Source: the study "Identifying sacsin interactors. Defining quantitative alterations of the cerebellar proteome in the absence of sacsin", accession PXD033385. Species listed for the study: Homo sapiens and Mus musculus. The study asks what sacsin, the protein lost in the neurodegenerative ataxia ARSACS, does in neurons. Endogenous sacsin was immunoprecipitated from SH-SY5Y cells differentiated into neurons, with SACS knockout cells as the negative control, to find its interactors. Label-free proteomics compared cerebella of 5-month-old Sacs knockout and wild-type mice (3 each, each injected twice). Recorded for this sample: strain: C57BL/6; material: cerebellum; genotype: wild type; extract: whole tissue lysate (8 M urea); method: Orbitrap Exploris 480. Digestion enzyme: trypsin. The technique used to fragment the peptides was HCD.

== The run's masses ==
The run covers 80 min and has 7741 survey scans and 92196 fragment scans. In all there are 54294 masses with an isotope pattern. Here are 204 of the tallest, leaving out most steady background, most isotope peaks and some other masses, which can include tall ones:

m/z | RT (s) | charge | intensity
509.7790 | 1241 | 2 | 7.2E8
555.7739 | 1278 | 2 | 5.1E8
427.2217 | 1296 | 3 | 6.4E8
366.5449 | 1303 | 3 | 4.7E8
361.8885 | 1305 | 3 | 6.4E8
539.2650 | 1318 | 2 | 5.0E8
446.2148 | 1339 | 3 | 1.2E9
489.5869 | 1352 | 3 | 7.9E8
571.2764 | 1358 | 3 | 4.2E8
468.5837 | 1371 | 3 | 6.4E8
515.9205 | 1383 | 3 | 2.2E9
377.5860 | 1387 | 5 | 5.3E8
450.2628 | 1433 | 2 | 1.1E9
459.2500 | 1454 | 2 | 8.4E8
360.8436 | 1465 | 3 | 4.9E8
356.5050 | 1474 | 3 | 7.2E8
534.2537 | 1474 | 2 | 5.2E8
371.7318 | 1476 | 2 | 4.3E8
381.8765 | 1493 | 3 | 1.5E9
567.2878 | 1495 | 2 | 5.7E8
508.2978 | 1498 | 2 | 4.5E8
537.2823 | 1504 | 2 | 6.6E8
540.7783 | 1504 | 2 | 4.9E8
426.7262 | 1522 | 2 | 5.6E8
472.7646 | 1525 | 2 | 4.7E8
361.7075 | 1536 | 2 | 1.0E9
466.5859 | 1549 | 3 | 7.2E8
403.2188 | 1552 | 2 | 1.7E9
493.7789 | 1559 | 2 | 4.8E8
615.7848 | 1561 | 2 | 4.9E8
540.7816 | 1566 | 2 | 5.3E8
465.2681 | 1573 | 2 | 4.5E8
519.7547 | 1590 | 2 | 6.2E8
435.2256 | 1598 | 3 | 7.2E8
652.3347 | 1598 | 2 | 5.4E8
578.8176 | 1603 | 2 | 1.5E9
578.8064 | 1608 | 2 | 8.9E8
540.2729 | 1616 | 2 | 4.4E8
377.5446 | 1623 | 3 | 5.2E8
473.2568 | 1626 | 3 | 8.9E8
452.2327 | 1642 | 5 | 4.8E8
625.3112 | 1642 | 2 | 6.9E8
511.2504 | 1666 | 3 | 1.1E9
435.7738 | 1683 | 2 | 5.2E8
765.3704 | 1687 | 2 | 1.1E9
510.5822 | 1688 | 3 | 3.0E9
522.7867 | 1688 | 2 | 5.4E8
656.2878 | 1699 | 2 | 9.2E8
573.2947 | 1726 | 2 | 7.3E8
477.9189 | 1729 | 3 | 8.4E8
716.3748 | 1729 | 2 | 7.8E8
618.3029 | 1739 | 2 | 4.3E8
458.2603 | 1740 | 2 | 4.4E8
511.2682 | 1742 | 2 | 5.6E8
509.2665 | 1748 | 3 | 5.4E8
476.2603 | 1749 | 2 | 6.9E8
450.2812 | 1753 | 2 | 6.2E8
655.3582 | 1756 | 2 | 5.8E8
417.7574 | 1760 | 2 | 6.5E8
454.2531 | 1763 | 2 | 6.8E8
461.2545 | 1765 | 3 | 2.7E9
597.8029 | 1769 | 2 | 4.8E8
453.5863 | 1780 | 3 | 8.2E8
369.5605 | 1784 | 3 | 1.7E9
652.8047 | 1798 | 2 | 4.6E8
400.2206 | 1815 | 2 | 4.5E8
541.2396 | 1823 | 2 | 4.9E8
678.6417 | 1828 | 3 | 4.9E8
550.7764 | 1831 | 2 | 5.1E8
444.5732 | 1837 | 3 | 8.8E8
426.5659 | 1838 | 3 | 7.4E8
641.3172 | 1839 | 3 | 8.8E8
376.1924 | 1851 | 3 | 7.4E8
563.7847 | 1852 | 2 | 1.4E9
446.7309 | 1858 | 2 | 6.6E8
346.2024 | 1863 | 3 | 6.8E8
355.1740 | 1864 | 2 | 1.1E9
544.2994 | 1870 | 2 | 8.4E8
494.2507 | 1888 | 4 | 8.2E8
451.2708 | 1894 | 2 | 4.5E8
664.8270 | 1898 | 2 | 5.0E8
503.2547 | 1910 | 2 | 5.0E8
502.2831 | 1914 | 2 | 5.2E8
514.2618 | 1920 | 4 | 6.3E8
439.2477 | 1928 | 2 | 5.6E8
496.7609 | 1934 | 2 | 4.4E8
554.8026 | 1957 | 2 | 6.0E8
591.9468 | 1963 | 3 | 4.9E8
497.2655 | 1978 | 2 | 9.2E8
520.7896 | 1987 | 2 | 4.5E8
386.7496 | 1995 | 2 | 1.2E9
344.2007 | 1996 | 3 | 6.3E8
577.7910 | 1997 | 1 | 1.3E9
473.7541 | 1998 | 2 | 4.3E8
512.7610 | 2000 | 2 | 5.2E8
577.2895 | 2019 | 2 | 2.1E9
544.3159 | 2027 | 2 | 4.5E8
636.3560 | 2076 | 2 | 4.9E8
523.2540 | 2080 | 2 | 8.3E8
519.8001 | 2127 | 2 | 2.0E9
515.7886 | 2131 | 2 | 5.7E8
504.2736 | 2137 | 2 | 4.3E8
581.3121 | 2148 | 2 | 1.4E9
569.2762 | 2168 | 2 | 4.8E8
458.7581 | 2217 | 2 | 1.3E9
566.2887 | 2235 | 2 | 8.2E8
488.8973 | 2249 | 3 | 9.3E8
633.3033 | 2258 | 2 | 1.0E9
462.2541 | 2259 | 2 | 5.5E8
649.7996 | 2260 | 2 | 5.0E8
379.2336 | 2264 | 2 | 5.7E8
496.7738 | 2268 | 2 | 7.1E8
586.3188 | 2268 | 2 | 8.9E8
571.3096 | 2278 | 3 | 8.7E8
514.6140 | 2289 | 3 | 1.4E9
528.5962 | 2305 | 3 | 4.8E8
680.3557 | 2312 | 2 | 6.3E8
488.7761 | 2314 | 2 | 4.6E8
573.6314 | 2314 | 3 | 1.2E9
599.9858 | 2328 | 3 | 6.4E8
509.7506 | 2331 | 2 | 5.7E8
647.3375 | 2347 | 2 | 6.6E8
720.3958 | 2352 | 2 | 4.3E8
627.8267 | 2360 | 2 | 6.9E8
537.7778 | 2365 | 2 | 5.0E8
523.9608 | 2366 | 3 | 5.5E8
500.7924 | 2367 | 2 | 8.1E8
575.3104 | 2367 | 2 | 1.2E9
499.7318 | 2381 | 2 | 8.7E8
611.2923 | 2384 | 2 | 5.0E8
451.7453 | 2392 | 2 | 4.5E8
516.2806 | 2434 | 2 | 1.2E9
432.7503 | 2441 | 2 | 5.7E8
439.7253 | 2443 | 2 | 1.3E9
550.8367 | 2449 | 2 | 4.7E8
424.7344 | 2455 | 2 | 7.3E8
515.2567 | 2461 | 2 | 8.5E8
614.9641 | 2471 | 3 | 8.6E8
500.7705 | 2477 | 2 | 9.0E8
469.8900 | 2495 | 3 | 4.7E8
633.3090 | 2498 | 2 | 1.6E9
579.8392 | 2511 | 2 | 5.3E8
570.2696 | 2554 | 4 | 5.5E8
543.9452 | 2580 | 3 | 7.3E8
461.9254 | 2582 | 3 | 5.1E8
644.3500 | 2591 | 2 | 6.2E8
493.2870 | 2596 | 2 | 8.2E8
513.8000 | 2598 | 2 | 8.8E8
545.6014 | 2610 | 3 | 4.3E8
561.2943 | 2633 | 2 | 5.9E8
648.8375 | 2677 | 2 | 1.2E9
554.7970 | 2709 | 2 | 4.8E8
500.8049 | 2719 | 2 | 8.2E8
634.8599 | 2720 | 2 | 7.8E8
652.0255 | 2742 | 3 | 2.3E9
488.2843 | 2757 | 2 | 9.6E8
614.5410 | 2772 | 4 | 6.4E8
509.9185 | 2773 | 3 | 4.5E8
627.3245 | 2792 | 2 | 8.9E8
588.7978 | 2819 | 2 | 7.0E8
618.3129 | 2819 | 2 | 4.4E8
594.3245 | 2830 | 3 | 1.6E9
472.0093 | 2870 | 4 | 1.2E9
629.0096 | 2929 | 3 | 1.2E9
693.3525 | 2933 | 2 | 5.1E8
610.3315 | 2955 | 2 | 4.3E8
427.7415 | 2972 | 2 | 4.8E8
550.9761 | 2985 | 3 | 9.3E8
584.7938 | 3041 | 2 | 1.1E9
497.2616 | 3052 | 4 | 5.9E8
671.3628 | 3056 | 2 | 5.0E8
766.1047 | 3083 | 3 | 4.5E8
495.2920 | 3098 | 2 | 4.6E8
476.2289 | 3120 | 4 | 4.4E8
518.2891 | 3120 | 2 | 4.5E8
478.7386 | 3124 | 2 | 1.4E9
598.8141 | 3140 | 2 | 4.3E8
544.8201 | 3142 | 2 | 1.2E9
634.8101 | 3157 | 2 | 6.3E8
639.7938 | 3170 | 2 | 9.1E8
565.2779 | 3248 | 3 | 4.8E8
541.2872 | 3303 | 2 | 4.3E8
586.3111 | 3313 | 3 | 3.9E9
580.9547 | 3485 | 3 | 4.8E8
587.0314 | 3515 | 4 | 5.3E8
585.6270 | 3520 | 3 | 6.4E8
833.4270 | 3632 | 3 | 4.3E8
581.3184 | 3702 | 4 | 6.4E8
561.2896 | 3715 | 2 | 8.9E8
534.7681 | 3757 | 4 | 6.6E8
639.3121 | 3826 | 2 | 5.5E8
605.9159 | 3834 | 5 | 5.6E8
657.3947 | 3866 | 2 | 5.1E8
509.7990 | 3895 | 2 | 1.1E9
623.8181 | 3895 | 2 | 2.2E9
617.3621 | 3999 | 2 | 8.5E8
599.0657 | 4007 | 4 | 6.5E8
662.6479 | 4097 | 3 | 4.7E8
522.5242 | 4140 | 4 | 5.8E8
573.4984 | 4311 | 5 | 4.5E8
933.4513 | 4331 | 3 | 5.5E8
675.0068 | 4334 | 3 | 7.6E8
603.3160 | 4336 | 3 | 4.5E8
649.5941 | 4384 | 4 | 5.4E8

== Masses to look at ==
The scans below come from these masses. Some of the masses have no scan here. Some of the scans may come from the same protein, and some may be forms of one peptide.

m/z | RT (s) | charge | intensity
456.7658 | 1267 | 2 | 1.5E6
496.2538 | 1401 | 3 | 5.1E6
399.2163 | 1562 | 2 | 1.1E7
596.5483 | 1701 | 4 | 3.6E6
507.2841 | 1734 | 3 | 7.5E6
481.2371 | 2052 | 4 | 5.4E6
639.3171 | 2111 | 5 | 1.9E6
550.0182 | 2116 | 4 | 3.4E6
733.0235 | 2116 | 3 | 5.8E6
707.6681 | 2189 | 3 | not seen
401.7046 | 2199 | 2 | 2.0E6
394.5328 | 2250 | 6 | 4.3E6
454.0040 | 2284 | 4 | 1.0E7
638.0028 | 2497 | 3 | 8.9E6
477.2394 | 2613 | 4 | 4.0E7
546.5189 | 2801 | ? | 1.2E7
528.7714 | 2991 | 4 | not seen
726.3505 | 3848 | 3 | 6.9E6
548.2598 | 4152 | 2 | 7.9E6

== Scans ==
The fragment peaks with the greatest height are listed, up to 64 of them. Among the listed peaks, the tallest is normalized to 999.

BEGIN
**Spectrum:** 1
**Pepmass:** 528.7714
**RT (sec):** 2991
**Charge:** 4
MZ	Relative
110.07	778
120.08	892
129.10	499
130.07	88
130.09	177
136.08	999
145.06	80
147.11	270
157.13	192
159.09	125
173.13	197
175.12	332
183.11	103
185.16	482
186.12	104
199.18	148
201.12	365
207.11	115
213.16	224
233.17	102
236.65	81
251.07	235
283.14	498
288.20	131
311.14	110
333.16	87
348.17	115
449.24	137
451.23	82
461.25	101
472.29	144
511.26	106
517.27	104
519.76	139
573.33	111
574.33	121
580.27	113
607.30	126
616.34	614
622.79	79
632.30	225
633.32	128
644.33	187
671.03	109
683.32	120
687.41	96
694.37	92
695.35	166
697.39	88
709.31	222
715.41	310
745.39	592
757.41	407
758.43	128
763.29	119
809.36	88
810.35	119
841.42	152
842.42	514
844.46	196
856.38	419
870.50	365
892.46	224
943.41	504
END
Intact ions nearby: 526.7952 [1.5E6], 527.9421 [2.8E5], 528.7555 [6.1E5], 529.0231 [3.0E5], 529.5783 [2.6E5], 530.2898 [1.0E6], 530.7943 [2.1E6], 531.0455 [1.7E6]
Best hit: EVHLILYHWTHSFSSQK
Confidence in the match: low
Source protein: Ganglioside-induced differentiation-associated protein 1 (Gdap1, O88741), if the peptide is right
Matched peaks: 147.11 -> y1; 449.24 -> y4; 622.79 -> y10++; 129.10 -> y1-H2O; 130.09 -> y1-NH3; 348.17 -> b3-H2O; 461.25 -> b4-H2O; 574.33 -> b5-H2O; 687.41 -> b6-H2O; 201.12 -> a2; 110.07 -> immonium H; 120.08 -> immonium F; 136.08 -> immonium Y; 159.09 -> immonium W

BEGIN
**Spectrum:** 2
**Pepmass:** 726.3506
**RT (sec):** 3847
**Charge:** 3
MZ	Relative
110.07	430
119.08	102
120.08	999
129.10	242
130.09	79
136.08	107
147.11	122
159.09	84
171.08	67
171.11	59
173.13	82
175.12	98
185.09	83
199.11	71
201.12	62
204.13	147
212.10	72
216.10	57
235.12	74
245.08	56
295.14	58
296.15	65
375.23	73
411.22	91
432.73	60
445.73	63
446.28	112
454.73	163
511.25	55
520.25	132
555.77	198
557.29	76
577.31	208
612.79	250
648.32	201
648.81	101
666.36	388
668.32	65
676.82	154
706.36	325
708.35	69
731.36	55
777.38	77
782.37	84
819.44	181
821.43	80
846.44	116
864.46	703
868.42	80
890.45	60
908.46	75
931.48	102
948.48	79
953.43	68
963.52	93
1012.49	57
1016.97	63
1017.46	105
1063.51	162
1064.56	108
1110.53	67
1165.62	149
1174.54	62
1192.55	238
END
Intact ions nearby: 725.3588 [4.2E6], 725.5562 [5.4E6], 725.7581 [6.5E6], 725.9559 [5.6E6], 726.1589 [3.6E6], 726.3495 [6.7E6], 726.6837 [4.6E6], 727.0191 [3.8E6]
Best hit: TSSPAIQNSVEDELEMATVR
Confidence in the match: high
Source protein: Kv channel-interacting protein 4 (Kcnip4, Q6PHZ8)
Matched peaks: 175.12 -> y1; 375.23 -> y3; 446.28 -> y4; 577.31 -> y5; 706.36 -> y6; 819.44 -> y7; 948.48 -> y8; 1063.51 -> y9; 1192.55 -> y10; 557.29 -> b6; 1174.54 -> y10-H2O; 171.08 -> b2-H2O; 668.32 -> b7-NH3; 782.37 -> b8-NH3; 868.42 -> b9-H2O

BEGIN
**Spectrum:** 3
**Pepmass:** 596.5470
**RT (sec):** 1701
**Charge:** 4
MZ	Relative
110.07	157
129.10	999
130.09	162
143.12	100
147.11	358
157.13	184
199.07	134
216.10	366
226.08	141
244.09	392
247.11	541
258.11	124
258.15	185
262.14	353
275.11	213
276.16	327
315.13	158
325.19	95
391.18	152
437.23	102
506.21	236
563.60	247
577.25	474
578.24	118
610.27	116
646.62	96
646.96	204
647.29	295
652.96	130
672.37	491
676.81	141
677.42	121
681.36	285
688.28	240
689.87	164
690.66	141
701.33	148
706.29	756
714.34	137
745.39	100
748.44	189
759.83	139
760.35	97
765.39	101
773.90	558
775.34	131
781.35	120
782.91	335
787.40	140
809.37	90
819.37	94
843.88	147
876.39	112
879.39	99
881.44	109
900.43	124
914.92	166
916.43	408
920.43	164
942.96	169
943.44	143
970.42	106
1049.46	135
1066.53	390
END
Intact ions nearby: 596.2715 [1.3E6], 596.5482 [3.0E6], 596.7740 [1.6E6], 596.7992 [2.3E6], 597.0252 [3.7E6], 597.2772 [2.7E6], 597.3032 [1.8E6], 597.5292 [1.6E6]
Best hit: EGALKPVAVNREDQGLEADDEK
Confidence in the match: high
Source protein: Isoform 3 of Rab GTPase-activating protein 1-like (Rabgap1l, A6H6A9-3) (or a close relative)
Matched peaks: 147.11 -> y1; 276.16 -> y2; 391.18 -> y3; 506.21 -> y4; 577.25 -> y5; 706.29 -> y6; 819.37 -> y7; 876.39 -> y8; 759.83 -> y13++; 809.37 -> y14++; 942.96 -> y17++; 258.11 -> b3; 782.91 -> b15++; 129.10 -> y1-H2O; 130.09 -> y1-NH3; 258.15 -> y2-H2O; 688.28 -> y6-H2O; 748.44 -> b8-H2O; 681.36 -> b13-H2O++; 745.39 -> b14-H2O++; 773.90 -> b15-H2O++

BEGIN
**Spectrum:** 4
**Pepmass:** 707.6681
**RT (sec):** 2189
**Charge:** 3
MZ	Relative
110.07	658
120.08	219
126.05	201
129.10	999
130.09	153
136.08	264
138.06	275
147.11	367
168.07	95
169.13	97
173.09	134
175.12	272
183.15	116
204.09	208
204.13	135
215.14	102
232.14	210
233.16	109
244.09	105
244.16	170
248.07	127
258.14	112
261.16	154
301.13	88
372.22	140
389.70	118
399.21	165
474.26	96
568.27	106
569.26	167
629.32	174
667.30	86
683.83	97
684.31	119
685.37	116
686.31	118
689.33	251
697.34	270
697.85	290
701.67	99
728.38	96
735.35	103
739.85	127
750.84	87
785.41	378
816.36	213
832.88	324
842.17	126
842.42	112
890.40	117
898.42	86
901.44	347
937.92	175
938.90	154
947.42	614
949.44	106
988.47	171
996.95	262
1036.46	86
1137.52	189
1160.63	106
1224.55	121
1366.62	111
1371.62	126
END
Best hit: KVNDGEWYHVDFQRDGR
Confidence in the match: high
Source protein: Neurexin-1 (Nrxn1, Q9CS84)
Matched peaks: 175.12 -> y1; 232.14 -> y2; 389.70 -> y6++; 739.85 -> y11++; 832.88 -> y13++; 890.40 -> y14++; 947.42 -> y15++; 996.95 -> y16++; 938.90 -> y15-NH3++; 701.67 -> p-H2O+++; 110.07 -> immonium H; 120.08 -> immonium F; 136.08 -> immonium Y

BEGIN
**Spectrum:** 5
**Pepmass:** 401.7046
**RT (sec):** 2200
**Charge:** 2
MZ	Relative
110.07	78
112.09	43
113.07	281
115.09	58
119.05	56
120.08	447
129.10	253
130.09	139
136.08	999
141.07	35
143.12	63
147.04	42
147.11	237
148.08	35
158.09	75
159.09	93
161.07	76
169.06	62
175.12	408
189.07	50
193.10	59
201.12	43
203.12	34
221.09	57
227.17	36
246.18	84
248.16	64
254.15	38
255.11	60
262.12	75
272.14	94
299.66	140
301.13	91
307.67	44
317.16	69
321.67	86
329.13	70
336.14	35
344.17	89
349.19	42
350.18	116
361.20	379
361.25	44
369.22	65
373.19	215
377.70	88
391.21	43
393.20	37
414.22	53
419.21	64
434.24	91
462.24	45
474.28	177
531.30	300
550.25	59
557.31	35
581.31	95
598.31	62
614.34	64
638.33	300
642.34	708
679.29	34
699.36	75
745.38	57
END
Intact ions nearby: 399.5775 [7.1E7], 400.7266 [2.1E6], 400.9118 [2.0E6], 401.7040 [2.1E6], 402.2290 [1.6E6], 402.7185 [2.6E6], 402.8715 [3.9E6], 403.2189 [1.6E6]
Best hit: GMT(-18.01)GIWR
Confidence in the match: fairly high
Source protein: Chloride intracellular channel protein 4 (Clic4, Q9QYB1)
Matched peaks: 175.12 -> y1; 361.20 -> y2; 474.28 -> y3; 531.30 -> y4; 614.34 -> y5; 307.67 -> y5++; 745.38 -> y6; 373.19 -> y6++; 189.07 -> b2; 329.13 -> b4; 158.09 -> y1-NH3; 344.17 -> y2-NH3; 161.07 -> a2; 301.13 -> a4; 254.15 -> internal-T(-18.01)GI; 112.09 -> immonium R-NH3; 159.09 -> immonium W

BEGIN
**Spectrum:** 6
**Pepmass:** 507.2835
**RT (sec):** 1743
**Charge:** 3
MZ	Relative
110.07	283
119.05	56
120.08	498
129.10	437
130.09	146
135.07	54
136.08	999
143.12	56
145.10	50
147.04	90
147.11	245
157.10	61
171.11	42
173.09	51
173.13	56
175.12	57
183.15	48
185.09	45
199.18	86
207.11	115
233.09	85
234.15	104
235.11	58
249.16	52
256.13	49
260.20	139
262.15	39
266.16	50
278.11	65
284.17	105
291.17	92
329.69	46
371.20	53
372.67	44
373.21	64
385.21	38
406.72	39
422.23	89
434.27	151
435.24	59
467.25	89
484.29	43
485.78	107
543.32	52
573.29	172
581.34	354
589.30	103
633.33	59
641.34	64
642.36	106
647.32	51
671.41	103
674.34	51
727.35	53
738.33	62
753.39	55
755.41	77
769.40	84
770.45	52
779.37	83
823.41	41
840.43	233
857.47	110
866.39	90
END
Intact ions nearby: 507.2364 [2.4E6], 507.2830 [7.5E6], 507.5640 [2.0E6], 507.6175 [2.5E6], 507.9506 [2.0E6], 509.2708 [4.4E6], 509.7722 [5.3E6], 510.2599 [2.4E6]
Best hit: LLNHYQAVPSLHK
Confidence in the match: high
Source protein: Exostosin-like 2 (Extl2, Q9ES89)
Matched peaks: 147.11 -> y1; 284.17 -> y2; 484.29 -> y4; 581.34 -> y5; 291.17 -> y5++; 641.34 -> b5; 769.40 -> b6; 840.43 -> b7; 129.10 -> y1-H2O; 130.09 -> y1-NH3; 266.16 -> y2-H2O; 823.41 -> b7-NH3; 199.18 -> a2; 435.24 -> internal-PSLH; 110.07 -> immonium H; 136.08 -> immonium Y

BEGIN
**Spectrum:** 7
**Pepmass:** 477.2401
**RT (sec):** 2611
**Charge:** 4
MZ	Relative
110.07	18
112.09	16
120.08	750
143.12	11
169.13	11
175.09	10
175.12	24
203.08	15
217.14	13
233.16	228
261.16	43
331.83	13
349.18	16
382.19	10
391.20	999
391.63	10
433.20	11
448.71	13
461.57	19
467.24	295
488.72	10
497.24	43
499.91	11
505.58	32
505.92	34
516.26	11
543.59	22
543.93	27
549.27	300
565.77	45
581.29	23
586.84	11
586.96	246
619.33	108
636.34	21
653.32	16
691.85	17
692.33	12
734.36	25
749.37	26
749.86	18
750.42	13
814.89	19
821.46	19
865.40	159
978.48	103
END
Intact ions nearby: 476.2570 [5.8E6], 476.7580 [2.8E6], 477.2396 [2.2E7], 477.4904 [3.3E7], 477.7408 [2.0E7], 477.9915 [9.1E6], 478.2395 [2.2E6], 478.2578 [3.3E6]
Best hit: FLMDLRHPDFRESSR
Confidence in the match: high
Source protein: Isoform 2 of Syntaxin-binding protein 1 (Stxbp1, O08599-2)
Matched peaks: 175.12 -> y1; 349.18 -> y3; 391.20 -> y6++; 448.71 -> y7++; 497.24 -> y8++; 331.83 -> y8+++; 565.77 -> y9++; 467.24 -> y11+++; 505.58 -> y12+++; 549.27 -> y13+++; 586.96 -> y14+++; 261.16 -> b2; 382.19 -> y6-H2O++; 488.72 -> y8-NH3++; 691.85 -> y11-NH3++; 814.89 -> y13-NH3++; 233.16 -> a2; 516.26 -> internal-MDLR; 110.07 -> immonium H; 112.09 -> immonium R-NH3; 120.08 -> immonium F; 505.92 -> y12+++ 13C

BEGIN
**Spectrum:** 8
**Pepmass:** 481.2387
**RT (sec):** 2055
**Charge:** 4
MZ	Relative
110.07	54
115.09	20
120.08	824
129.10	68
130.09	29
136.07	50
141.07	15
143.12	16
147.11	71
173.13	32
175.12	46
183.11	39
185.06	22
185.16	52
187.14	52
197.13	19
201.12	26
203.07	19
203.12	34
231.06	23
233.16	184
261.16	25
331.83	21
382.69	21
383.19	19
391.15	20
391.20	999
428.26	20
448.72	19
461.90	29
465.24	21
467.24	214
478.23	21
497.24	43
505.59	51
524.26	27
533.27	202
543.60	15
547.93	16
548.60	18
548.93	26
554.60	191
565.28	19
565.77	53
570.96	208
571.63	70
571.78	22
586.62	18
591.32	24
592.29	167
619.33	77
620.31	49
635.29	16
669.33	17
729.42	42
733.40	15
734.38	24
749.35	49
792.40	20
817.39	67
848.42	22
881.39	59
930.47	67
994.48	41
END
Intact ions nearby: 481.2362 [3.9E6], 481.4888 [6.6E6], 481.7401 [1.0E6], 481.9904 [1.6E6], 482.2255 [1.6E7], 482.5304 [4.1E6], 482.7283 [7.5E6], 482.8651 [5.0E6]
Relative to scan 7, the neutral mass is about 15.99 Da heavier. Shared peaks include scan 7's y1, y6++, y7++, y8++, y8+++, y9++, y11+++ and y12+++. Shifted by that mass, divided by the ion's charge: scan 7's y13+++ to 554.60, y14+++ to 592.29.
Best hit: FLM(+15.99)DLRHPDFRESSR
Confidence in the match: high
Source protein: Isoform 2 of Syntaxin-binding protein 1 (Stxbp1, O08599-2)
Matched peaks: 175.12 -> y1; 478.23 -> y4; 391.20 -> y6++; 448.72 -> y7++; 497.24 -> y8++; 331.83 -> y8+++; 565.77 -> y9++; 467.24 -> y11+++; 505.59 -> y12+++; 554.60 -> y13+++; 592.29 -> y14+++; 261.16 -> b2; 792.40 -> b6; 465.24 -> b7++; 382.69 -> y6-NH3++; 749.35 -> y12-NH3++; 233.16 -> a2; 110.07 -> immonium H; 120.08 -> immonium F

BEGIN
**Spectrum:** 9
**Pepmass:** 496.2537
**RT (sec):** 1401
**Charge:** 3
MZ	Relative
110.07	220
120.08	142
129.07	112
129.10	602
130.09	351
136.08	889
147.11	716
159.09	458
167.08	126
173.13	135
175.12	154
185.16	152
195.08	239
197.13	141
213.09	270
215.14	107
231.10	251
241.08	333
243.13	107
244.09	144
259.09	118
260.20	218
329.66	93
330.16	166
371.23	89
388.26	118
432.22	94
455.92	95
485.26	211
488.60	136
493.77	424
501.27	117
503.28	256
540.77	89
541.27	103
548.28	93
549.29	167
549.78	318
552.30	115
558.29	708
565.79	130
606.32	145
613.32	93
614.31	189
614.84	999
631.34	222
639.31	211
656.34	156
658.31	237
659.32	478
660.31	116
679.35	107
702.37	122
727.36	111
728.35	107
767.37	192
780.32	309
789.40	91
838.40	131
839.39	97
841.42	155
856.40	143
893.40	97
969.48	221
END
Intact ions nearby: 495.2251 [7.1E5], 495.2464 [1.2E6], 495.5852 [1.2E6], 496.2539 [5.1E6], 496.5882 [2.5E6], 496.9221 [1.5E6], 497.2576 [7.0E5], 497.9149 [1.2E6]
Best hit: EELERQAQDQIK
Confidence in the match: high
Source protein: Ezrin (Ezr, P26040)
Matched peaks: 147.11 -> y1; 260.20 -> y2; 388.26 -> y3; 503.28 -> y4; 631.34 -> y5; 702.37 -> y6; 493.77 -> y8++; 558.29 -> y9++; 614.84 -> y10++; 679.35 -> y11++; 259.09 -> b2; 129.10 -> y1-H2O; 130.09 -> y1-NH3; 371.23 -> y3-NH3; 614.31 -> y5-NH3; 485.26 -> y8-NH3++; 549.29 -> y9-H2O++; 549.78 -> y9-NH3++; 606.32 -> y10-NH3++; 241.08 -> b2-H2O; 639.31 -> b5-H2O; 767.37 -> b6-H2O; 838.40 -> b7-H2O; 839.39 -> b7-NH3; 231.10 -> a2; 215.14 -> internal-EL-CO; 243.13 -> internal-EL; 244.09 -> internal-QD

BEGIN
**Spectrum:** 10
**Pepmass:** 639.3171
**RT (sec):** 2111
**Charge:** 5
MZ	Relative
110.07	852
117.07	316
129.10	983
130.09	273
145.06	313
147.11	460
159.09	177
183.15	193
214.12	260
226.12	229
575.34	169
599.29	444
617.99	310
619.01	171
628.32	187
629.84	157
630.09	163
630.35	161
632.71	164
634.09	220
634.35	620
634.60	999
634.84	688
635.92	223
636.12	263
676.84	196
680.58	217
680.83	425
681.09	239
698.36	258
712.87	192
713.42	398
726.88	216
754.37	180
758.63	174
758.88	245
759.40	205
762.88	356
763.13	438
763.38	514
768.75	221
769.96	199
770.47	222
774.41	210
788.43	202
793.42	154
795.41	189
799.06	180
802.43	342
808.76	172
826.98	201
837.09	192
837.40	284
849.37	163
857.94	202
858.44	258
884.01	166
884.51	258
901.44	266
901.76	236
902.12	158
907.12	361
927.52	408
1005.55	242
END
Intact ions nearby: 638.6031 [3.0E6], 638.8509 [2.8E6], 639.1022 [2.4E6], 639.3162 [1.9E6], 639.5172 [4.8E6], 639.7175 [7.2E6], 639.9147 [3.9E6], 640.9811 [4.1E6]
Best hit: GSSNKPLNDNQWHNVMISRDTSNLHTVK
Confidence in the match: fairly high
Source protein: Neurexin-1 (Nrxn1, Q9CS84)
Matched peaks: 147.11 -> y1; 857.94 -> y15++; 617.99 -> y16+++; 837.09 -> y21+++; 907.12 -> y23+++; 145.06 -> b2; 799.06 -> b21+++; 129.10 -> y1-H2O; 130.09 -> y1-NH3; 837.40 -> b15-H2O++; 117.07 -> a2; 635.92 -> p-NH3^5; 110.07 -> immonium H; 159.09 -> immonium W; 636.12 -> p-NH3^5 13C; 858.44 -> y15++ 13C

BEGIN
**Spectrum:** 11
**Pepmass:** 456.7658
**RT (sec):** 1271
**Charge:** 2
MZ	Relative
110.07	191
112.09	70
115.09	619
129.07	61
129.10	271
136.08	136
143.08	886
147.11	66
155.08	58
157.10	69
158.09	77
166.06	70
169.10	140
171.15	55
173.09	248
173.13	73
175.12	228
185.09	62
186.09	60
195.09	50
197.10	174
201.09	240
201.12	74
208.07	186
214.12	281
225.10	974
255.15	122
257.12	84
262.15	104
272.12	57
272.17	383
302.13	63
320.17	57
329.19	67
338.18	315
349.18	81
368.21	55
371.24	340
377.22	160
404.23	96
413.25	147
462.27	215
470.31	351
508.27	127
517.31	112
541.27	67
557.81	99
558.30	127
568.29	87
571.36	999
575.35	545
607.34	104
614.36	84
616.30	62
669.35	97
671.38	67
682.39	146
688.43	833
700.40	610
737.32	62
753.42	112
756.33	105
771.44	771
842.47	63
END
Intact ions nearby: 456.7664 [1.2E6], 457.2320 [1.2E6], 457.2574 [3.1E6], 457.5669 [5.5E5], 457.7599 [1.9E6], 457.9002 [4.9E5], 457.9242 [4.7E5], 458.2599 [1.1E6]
Best hit: SHLILSSR
Confidence in the match: high
Source protein: Leucine-rich repeat LGI family member 2 (Lgi2, Q8K4Z0)
Matched peaks: 175.12 -> y1; 262.15 -> y2; 349.18 -> y3; 462.27 -> y4; 575.35 -> y5; 688.43 -> y6; 413.25 -> y7++; 225.10 -> b2; 338.18 -> b3; 158.09 -> y1-NH3; 320.17 -> b3-H2O; 197.10 -> a2; 110.07 -> immonium H; 112.09 -> immonium R-NH3

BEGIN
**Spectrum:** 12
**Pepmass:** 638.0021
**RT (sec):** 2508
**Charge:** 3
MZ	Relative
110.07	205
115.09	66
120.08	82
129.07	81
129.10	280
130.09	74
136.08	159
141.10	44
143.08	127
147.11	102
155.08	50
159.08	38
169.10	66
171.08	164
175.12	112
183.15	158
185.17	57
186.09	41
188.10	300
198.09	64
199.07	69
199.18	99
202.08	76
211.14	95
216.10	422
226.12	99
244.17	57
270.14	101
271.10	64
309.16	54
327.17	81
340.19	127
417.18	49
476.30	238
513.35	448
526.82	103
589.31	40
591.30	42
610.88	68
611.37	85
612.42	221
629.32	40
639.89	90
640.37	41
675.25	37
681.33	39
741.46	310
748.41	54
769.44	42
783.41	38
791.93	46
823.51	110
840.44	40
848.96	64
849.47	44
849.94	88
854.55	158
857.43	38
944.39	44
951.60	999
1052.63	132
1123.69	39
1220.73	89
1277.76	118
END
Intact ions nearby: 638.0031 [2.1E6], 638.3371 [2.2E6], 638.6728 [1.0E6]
Best hit: NTNSSMGPATPLEVPLRK
Confidence in the match: high
Source protein: Tudor and KH domain-containing protein (Tdrkh, Q80VL1)
Matched peaks: 147.11 -> y1; 513.35 -> y4; 612.42 -> y5; 741.46 -> y6; 854.55 -> y7; 951.60 -> y8; 476.30 -> y8++; 1052.63 -> y9; 526.82 -> y9++; 1123.69 -> y10; 1220.73 -> y11; 610.88 -> y11++; 1277.76 -> y12; 748.41 -> y14++; 791.93 -> y15++; 848.96 -> y16++; 216.10 -> b2; 417.18 -> b4; 129.10 -> y1-H2O; 130.09 -> y1-NH3; 783.41 -> y15-NH3++; 840.44 -> y16-NH3++; 198.09 -> b2-H2O; 199.07 -> b2-NH3; 675.25 -> b7-NH3; 944.39 -> b10-NH3; 188.10 -> a2; 141.10 -> internal-PA-CO; 155.08 -> internal-GP; 169.10 -> internal-PA; 183.15 -> internal-PL-CO; 202.08 -> internal-NS; 211.14 -> internal-PL; 226.12 -> internal-GPA; 270.14 -> internal-PAT; 327.17 -> internal-GPAT; 340.19 -> internal-PLE

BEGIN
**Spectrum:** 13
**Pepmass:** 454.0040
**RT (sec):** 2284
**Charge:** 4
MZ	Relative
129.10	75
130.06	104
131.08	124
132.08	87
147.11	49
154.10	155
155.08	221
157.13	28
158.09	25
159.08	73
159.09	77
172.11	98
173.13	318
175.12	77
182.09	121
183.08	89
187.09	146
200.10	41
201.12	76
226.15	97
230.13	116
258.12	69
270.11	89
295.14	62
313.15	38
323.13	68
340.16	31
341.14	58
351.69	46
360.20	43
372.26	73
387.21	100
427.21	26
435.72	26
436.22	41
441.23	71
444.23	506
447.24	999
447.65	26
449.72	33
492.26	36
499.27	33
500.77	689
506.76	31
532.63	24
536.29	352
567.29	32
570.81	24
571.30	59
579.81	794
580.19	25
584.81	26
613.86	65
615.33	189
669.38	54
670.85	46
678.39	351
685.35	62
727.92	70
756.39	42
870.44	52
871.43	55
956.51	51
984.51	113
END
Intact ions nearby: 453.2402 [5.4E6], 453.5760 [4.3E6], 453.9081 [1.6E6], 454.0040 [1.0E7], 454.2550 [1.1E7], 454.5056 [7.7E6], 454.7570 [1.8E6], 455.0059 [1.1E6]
Best hit: AWTVEQLRSEQLPKK
Confidence in the match: fairly high
Source protein: Peptidyl-prolyl cis-trans isomerase FKBP3 (Fkbp3, Q62446)
Matched peaks: 147.11 -> y1; 372.26 -> y3; 613.86 -> y10++; 678.39 -> y11++; 727.92 -> y12++; 258.12 -> b2; 984.51 -> b8; 129.10 -> y1-H2O; 669.38 -> y11-H2O++; 230.13 -> a2; 159.09 -> immonium W

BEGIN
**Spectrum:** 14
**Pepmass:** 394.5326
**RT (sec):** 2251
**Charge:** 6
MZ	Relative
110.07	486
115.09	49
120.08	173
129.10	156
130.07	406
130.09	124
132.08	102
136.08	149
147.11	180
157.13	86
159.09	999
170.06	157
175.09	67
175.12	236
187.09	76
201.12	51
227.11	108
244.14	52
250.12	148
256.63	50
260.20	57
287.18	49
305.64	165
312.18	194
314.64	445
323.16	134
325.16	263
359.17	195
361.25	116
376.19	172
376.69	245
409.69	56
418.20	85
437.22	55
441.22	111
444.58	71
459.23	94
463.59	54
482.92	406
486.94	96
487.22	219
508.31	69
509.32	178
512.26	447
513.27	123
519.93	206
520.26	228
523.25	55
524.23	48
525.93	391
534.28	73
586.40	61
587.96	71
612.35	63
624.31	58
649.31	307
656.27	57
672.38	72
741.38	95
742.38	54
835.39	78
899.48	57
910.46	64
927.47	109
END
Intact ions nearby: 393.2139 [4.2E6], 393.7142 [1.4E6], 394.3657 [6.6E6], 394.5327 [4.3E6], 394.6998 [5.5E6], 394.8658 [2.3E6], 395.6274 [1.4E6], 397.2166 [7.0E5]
Best hit: LSRDQWEDRIQVWHAEHR isolated at M+1
Confidence in the match: high
Source protein: Ezrin (Ezr, P26040)
Matched peaks: 175.12 -> y1; 312.18 -> y2; 441.22 -> y3; 512.26 -> y4; 256.63 -> y4++; 649.31 -> y5; 325.16 -> y5++; 835.39 -> y6; 418.20 -> y6++; 444.58 -> y10+++; 482.92 -> y11+++; 525.93 -> y12+++; 587.96 -> y13+++; 201.12 -> b2; 409.69 -> y6-NH3++; 523.25 -> y8-NH3++; 244.14 -> internal-SR; 359.17 -> internal-SRD; 110.07 -> immonium H; 159.09 -> immonium W

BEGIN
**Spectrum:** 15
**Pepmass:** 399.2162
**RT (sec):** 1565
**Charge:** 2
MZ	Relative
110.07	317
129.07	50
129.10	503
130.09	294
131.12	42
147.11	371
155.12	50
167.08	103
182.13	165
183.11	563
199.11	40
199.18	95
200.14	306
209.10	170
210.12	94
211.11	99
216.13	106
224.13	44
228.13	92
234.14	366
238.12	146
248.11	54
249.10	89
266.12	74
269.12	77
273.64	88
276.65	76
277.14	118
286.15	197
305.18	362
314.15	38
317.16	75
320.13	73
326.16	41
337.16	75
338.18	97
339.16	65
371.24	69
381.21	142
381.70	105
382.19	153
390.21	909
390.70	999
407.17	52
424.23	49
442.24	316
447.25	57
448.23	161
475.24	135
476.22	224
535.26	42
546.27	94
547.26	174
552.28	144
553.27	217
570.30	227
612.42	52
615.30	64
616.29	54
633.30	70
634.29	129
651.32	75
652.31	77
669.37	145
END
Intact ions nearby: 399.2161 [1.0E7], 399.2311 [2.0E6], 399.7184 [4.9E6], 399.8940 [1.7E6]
Best hit: QVQTGHK
Confidence in the match: low
Matched peaks: 147.11 -> y1; 442.24 -> y4; 570.30 -> y5; 669.37 -> y6; 228.13 -> b2; 651.32 -> b6; 326.16 -> b6++; 129.10 -> y1-H2O; 130.09 -> y1-NH3; 424.23 -> y4-H2O; 552.28 -> y5-H2O; 553.27 -> y5-NH3; 276.65 -> y5-H2O++; 277.14 -> y5-NH3++; 210.12 -> b2-H2O; 211.11 -> b2-NH3; 338.18 -> b3-H2O; 339.16 -> b3-NH3; 633.30 -> b6-H2O; 634.29 -> b6-NH3; 317.16 -> b6-H2O++; 200.14 -> a2; 390.21 -> p-H2O++; 390.70 -> p-NH3++; 110.07 -> immonium H

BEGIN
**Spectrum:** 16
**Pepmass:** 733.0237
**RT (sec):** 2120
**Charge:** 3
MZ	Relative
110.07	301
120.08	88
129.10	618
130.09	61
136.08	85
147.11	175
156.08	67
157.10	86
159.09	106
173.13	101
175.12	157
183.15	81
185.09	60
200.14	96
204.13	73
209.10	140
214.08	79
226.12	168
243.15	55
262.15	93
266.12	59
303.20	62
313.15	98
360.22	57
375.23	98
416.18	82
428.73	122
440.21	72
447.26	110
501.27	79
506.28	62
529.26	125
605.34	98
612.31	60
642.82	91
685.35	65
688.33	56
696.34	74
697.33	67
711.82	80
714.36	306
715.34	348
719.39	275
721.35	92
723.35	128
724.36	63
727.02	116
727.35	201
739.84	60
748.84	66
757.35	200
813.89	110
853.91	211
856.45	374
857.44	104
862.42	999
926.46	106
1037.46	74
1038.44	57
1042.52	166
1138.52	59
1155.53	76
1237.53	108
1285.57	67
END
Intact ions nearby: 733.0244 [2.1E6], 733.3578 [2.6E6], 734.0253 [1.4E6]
Best hit: GSSNKPLNDNQWHNVMISR
Confidence in the match: high
Source protein: Neurexin-1 (Nrxn1, Q9CS84)
Matched peaks: 175.12 -> y1; 262.15 -> y2; 375.23 -> y3; 506.28 -> y4; 605.34 -> y5; 719.39 -> y6; 856.45 -> y7; 428.73 -> y7++; 1042.52 -> y8; 642.82 -> y10++; 757.35 -> y12++; 813.89 -> y13++; 862.42 -> y14++; 926.46 -> y15++; 1155.53 -> b11; 739.84 -> b13++; 748.84 -> y12-NH3++; 853.91 -> y14-NH3++; 214.08 -> b3-H2O; 1138.52 -> b11-NH3; 727.02 -> p-H2O+++; 727.35 -> p-NH3+++; 243.15 -> internal-NK; 440.21 -> internal-PLND; 110.07 -> immonium H; 159.09 -> immonium W

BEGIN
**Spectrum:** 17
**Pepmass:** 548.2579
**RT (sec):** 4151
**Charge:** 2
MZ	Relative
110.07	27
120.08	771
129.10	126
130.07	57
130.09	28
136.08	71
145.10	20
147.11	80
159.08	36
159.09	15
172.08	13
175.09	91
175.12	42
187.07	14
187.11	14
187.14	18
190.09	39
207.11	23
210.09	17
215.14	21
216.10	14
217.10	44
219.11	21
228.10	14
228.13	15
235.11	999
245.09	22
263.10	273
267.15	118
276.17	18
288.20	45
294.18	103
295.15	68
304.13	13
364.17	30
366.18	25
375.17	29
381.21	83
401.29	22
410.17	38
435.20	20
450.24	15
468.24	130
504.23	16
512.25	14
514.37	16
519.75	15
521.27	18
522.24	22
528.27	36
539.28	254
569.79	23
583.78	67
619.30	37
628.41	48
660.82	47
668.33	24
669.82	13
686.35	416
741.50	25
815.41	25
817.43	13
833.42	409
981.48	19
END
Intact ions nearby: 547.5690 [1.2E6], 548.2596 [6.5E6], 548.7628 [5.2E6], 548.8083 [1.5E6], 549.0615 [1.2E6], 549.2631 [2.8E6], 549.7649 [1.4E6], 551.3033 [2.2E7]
Best hit: DFFFASSFK
Confidence in the match: high
Source protein: Leucine-rich repeat LGI family member 2 (Lgi2, Q8K4Z0)
Matched peaks: 147.11 -> y1; 294.18 -> y2; 381.21 -> y3; 468.24 -> y4; 539.28 -> y5; 686.35 -> y6; 833.42 -> y7; 263.10 -> b2; 410.17 -> b3; 129.10 -> y1-H2O; 130.09 -> y1-NH3; 276.17 -> y2-H2O; 450.24 -> y4-H2O; 521.27 -> y5-H2O; 668.33 -> y6-H2O; 815.41 -> y7-H2O; 245.09 -> b2-H2O; 235.11 -> a2; 159.08 -> internal-AS; 219.11 -> internal-FA; 267.15 -> internal-FF-CO; 295.15 -> internal-FF; 366.18 -> internal-FFA; 120.08 -> immonium F

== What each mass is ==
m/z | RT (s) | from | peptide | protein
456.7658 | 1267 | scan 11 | SHLILSSR | Lgi2
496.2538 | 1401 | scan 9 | EELERQAQDQIK | Ezr
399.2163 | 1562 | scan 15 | QVQTGHK (uncertain) | -
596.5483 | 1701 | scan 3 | EGALKPVAVNREDQGLEADDEK | Rabgap1l (or a close relative)
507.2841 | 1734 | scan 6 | LLNHYQAVPSLHK | Extl2
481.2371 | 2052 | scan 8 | FLM(+15.99)DLRHPDFRESSR | Stxbp1
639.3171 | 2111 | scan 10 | GSSNKPLNDNQWHNVMISRDTSNLHTVK | Nrxn1
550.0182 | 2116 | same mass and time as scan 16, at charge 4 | GSSNKPLNDNQWHNVMISR | Nrxn1
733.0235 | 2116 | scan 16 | GSSNKPLNDNQWHNVMISR | Nrxn1
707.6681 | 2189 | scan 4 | KVNDGEWYHVDFQRDGR | Nrxn1
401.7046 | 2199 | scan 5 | GMT(-18.01)GIWR | Clic4
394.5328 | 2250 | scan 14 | LSRDQWEDRIQVWHAEHR isolated at M+1 | Ezr
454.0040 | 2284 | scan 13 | AWTVEQLRSEQLPKK | Fkbp3
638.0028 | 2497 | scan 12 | NTNSSMGPATPLEVPLRK | Tdrkh
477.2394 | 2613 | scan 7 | FLMDLRHPDFRESSR | Stxbp1
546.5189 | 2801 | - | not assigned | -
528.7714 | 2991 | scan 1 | EVHLILYHWTHSFSSQK (uncertain) | Gdap1, if the peptide is right
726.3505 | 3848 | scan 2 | TSSPAIQNSVEDELEMATVR | Kcnip4
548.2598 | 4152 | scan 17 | DFFFASSFK | Lgi2

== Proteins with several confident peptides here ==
- Scans 4, 10 and 16: 3 peptides of Neurexin-1 (Nrxn1, Q9CS84). These scans cover residues 576-592 and 984-1011 of its 1514 residues.
- Scans 9 and 14: 2 peptides of Ezrin (Ezr, P26040). These scans cover residues 163-180 and 401-412 of its 586 residues.
- Scans 11 and 17: 2 peptides of Leucine-rich repeat LGI family member 2 (Lgi2, Q8K4Z0). These scans cover residues 390-397 and 527-535 of its 550 residues.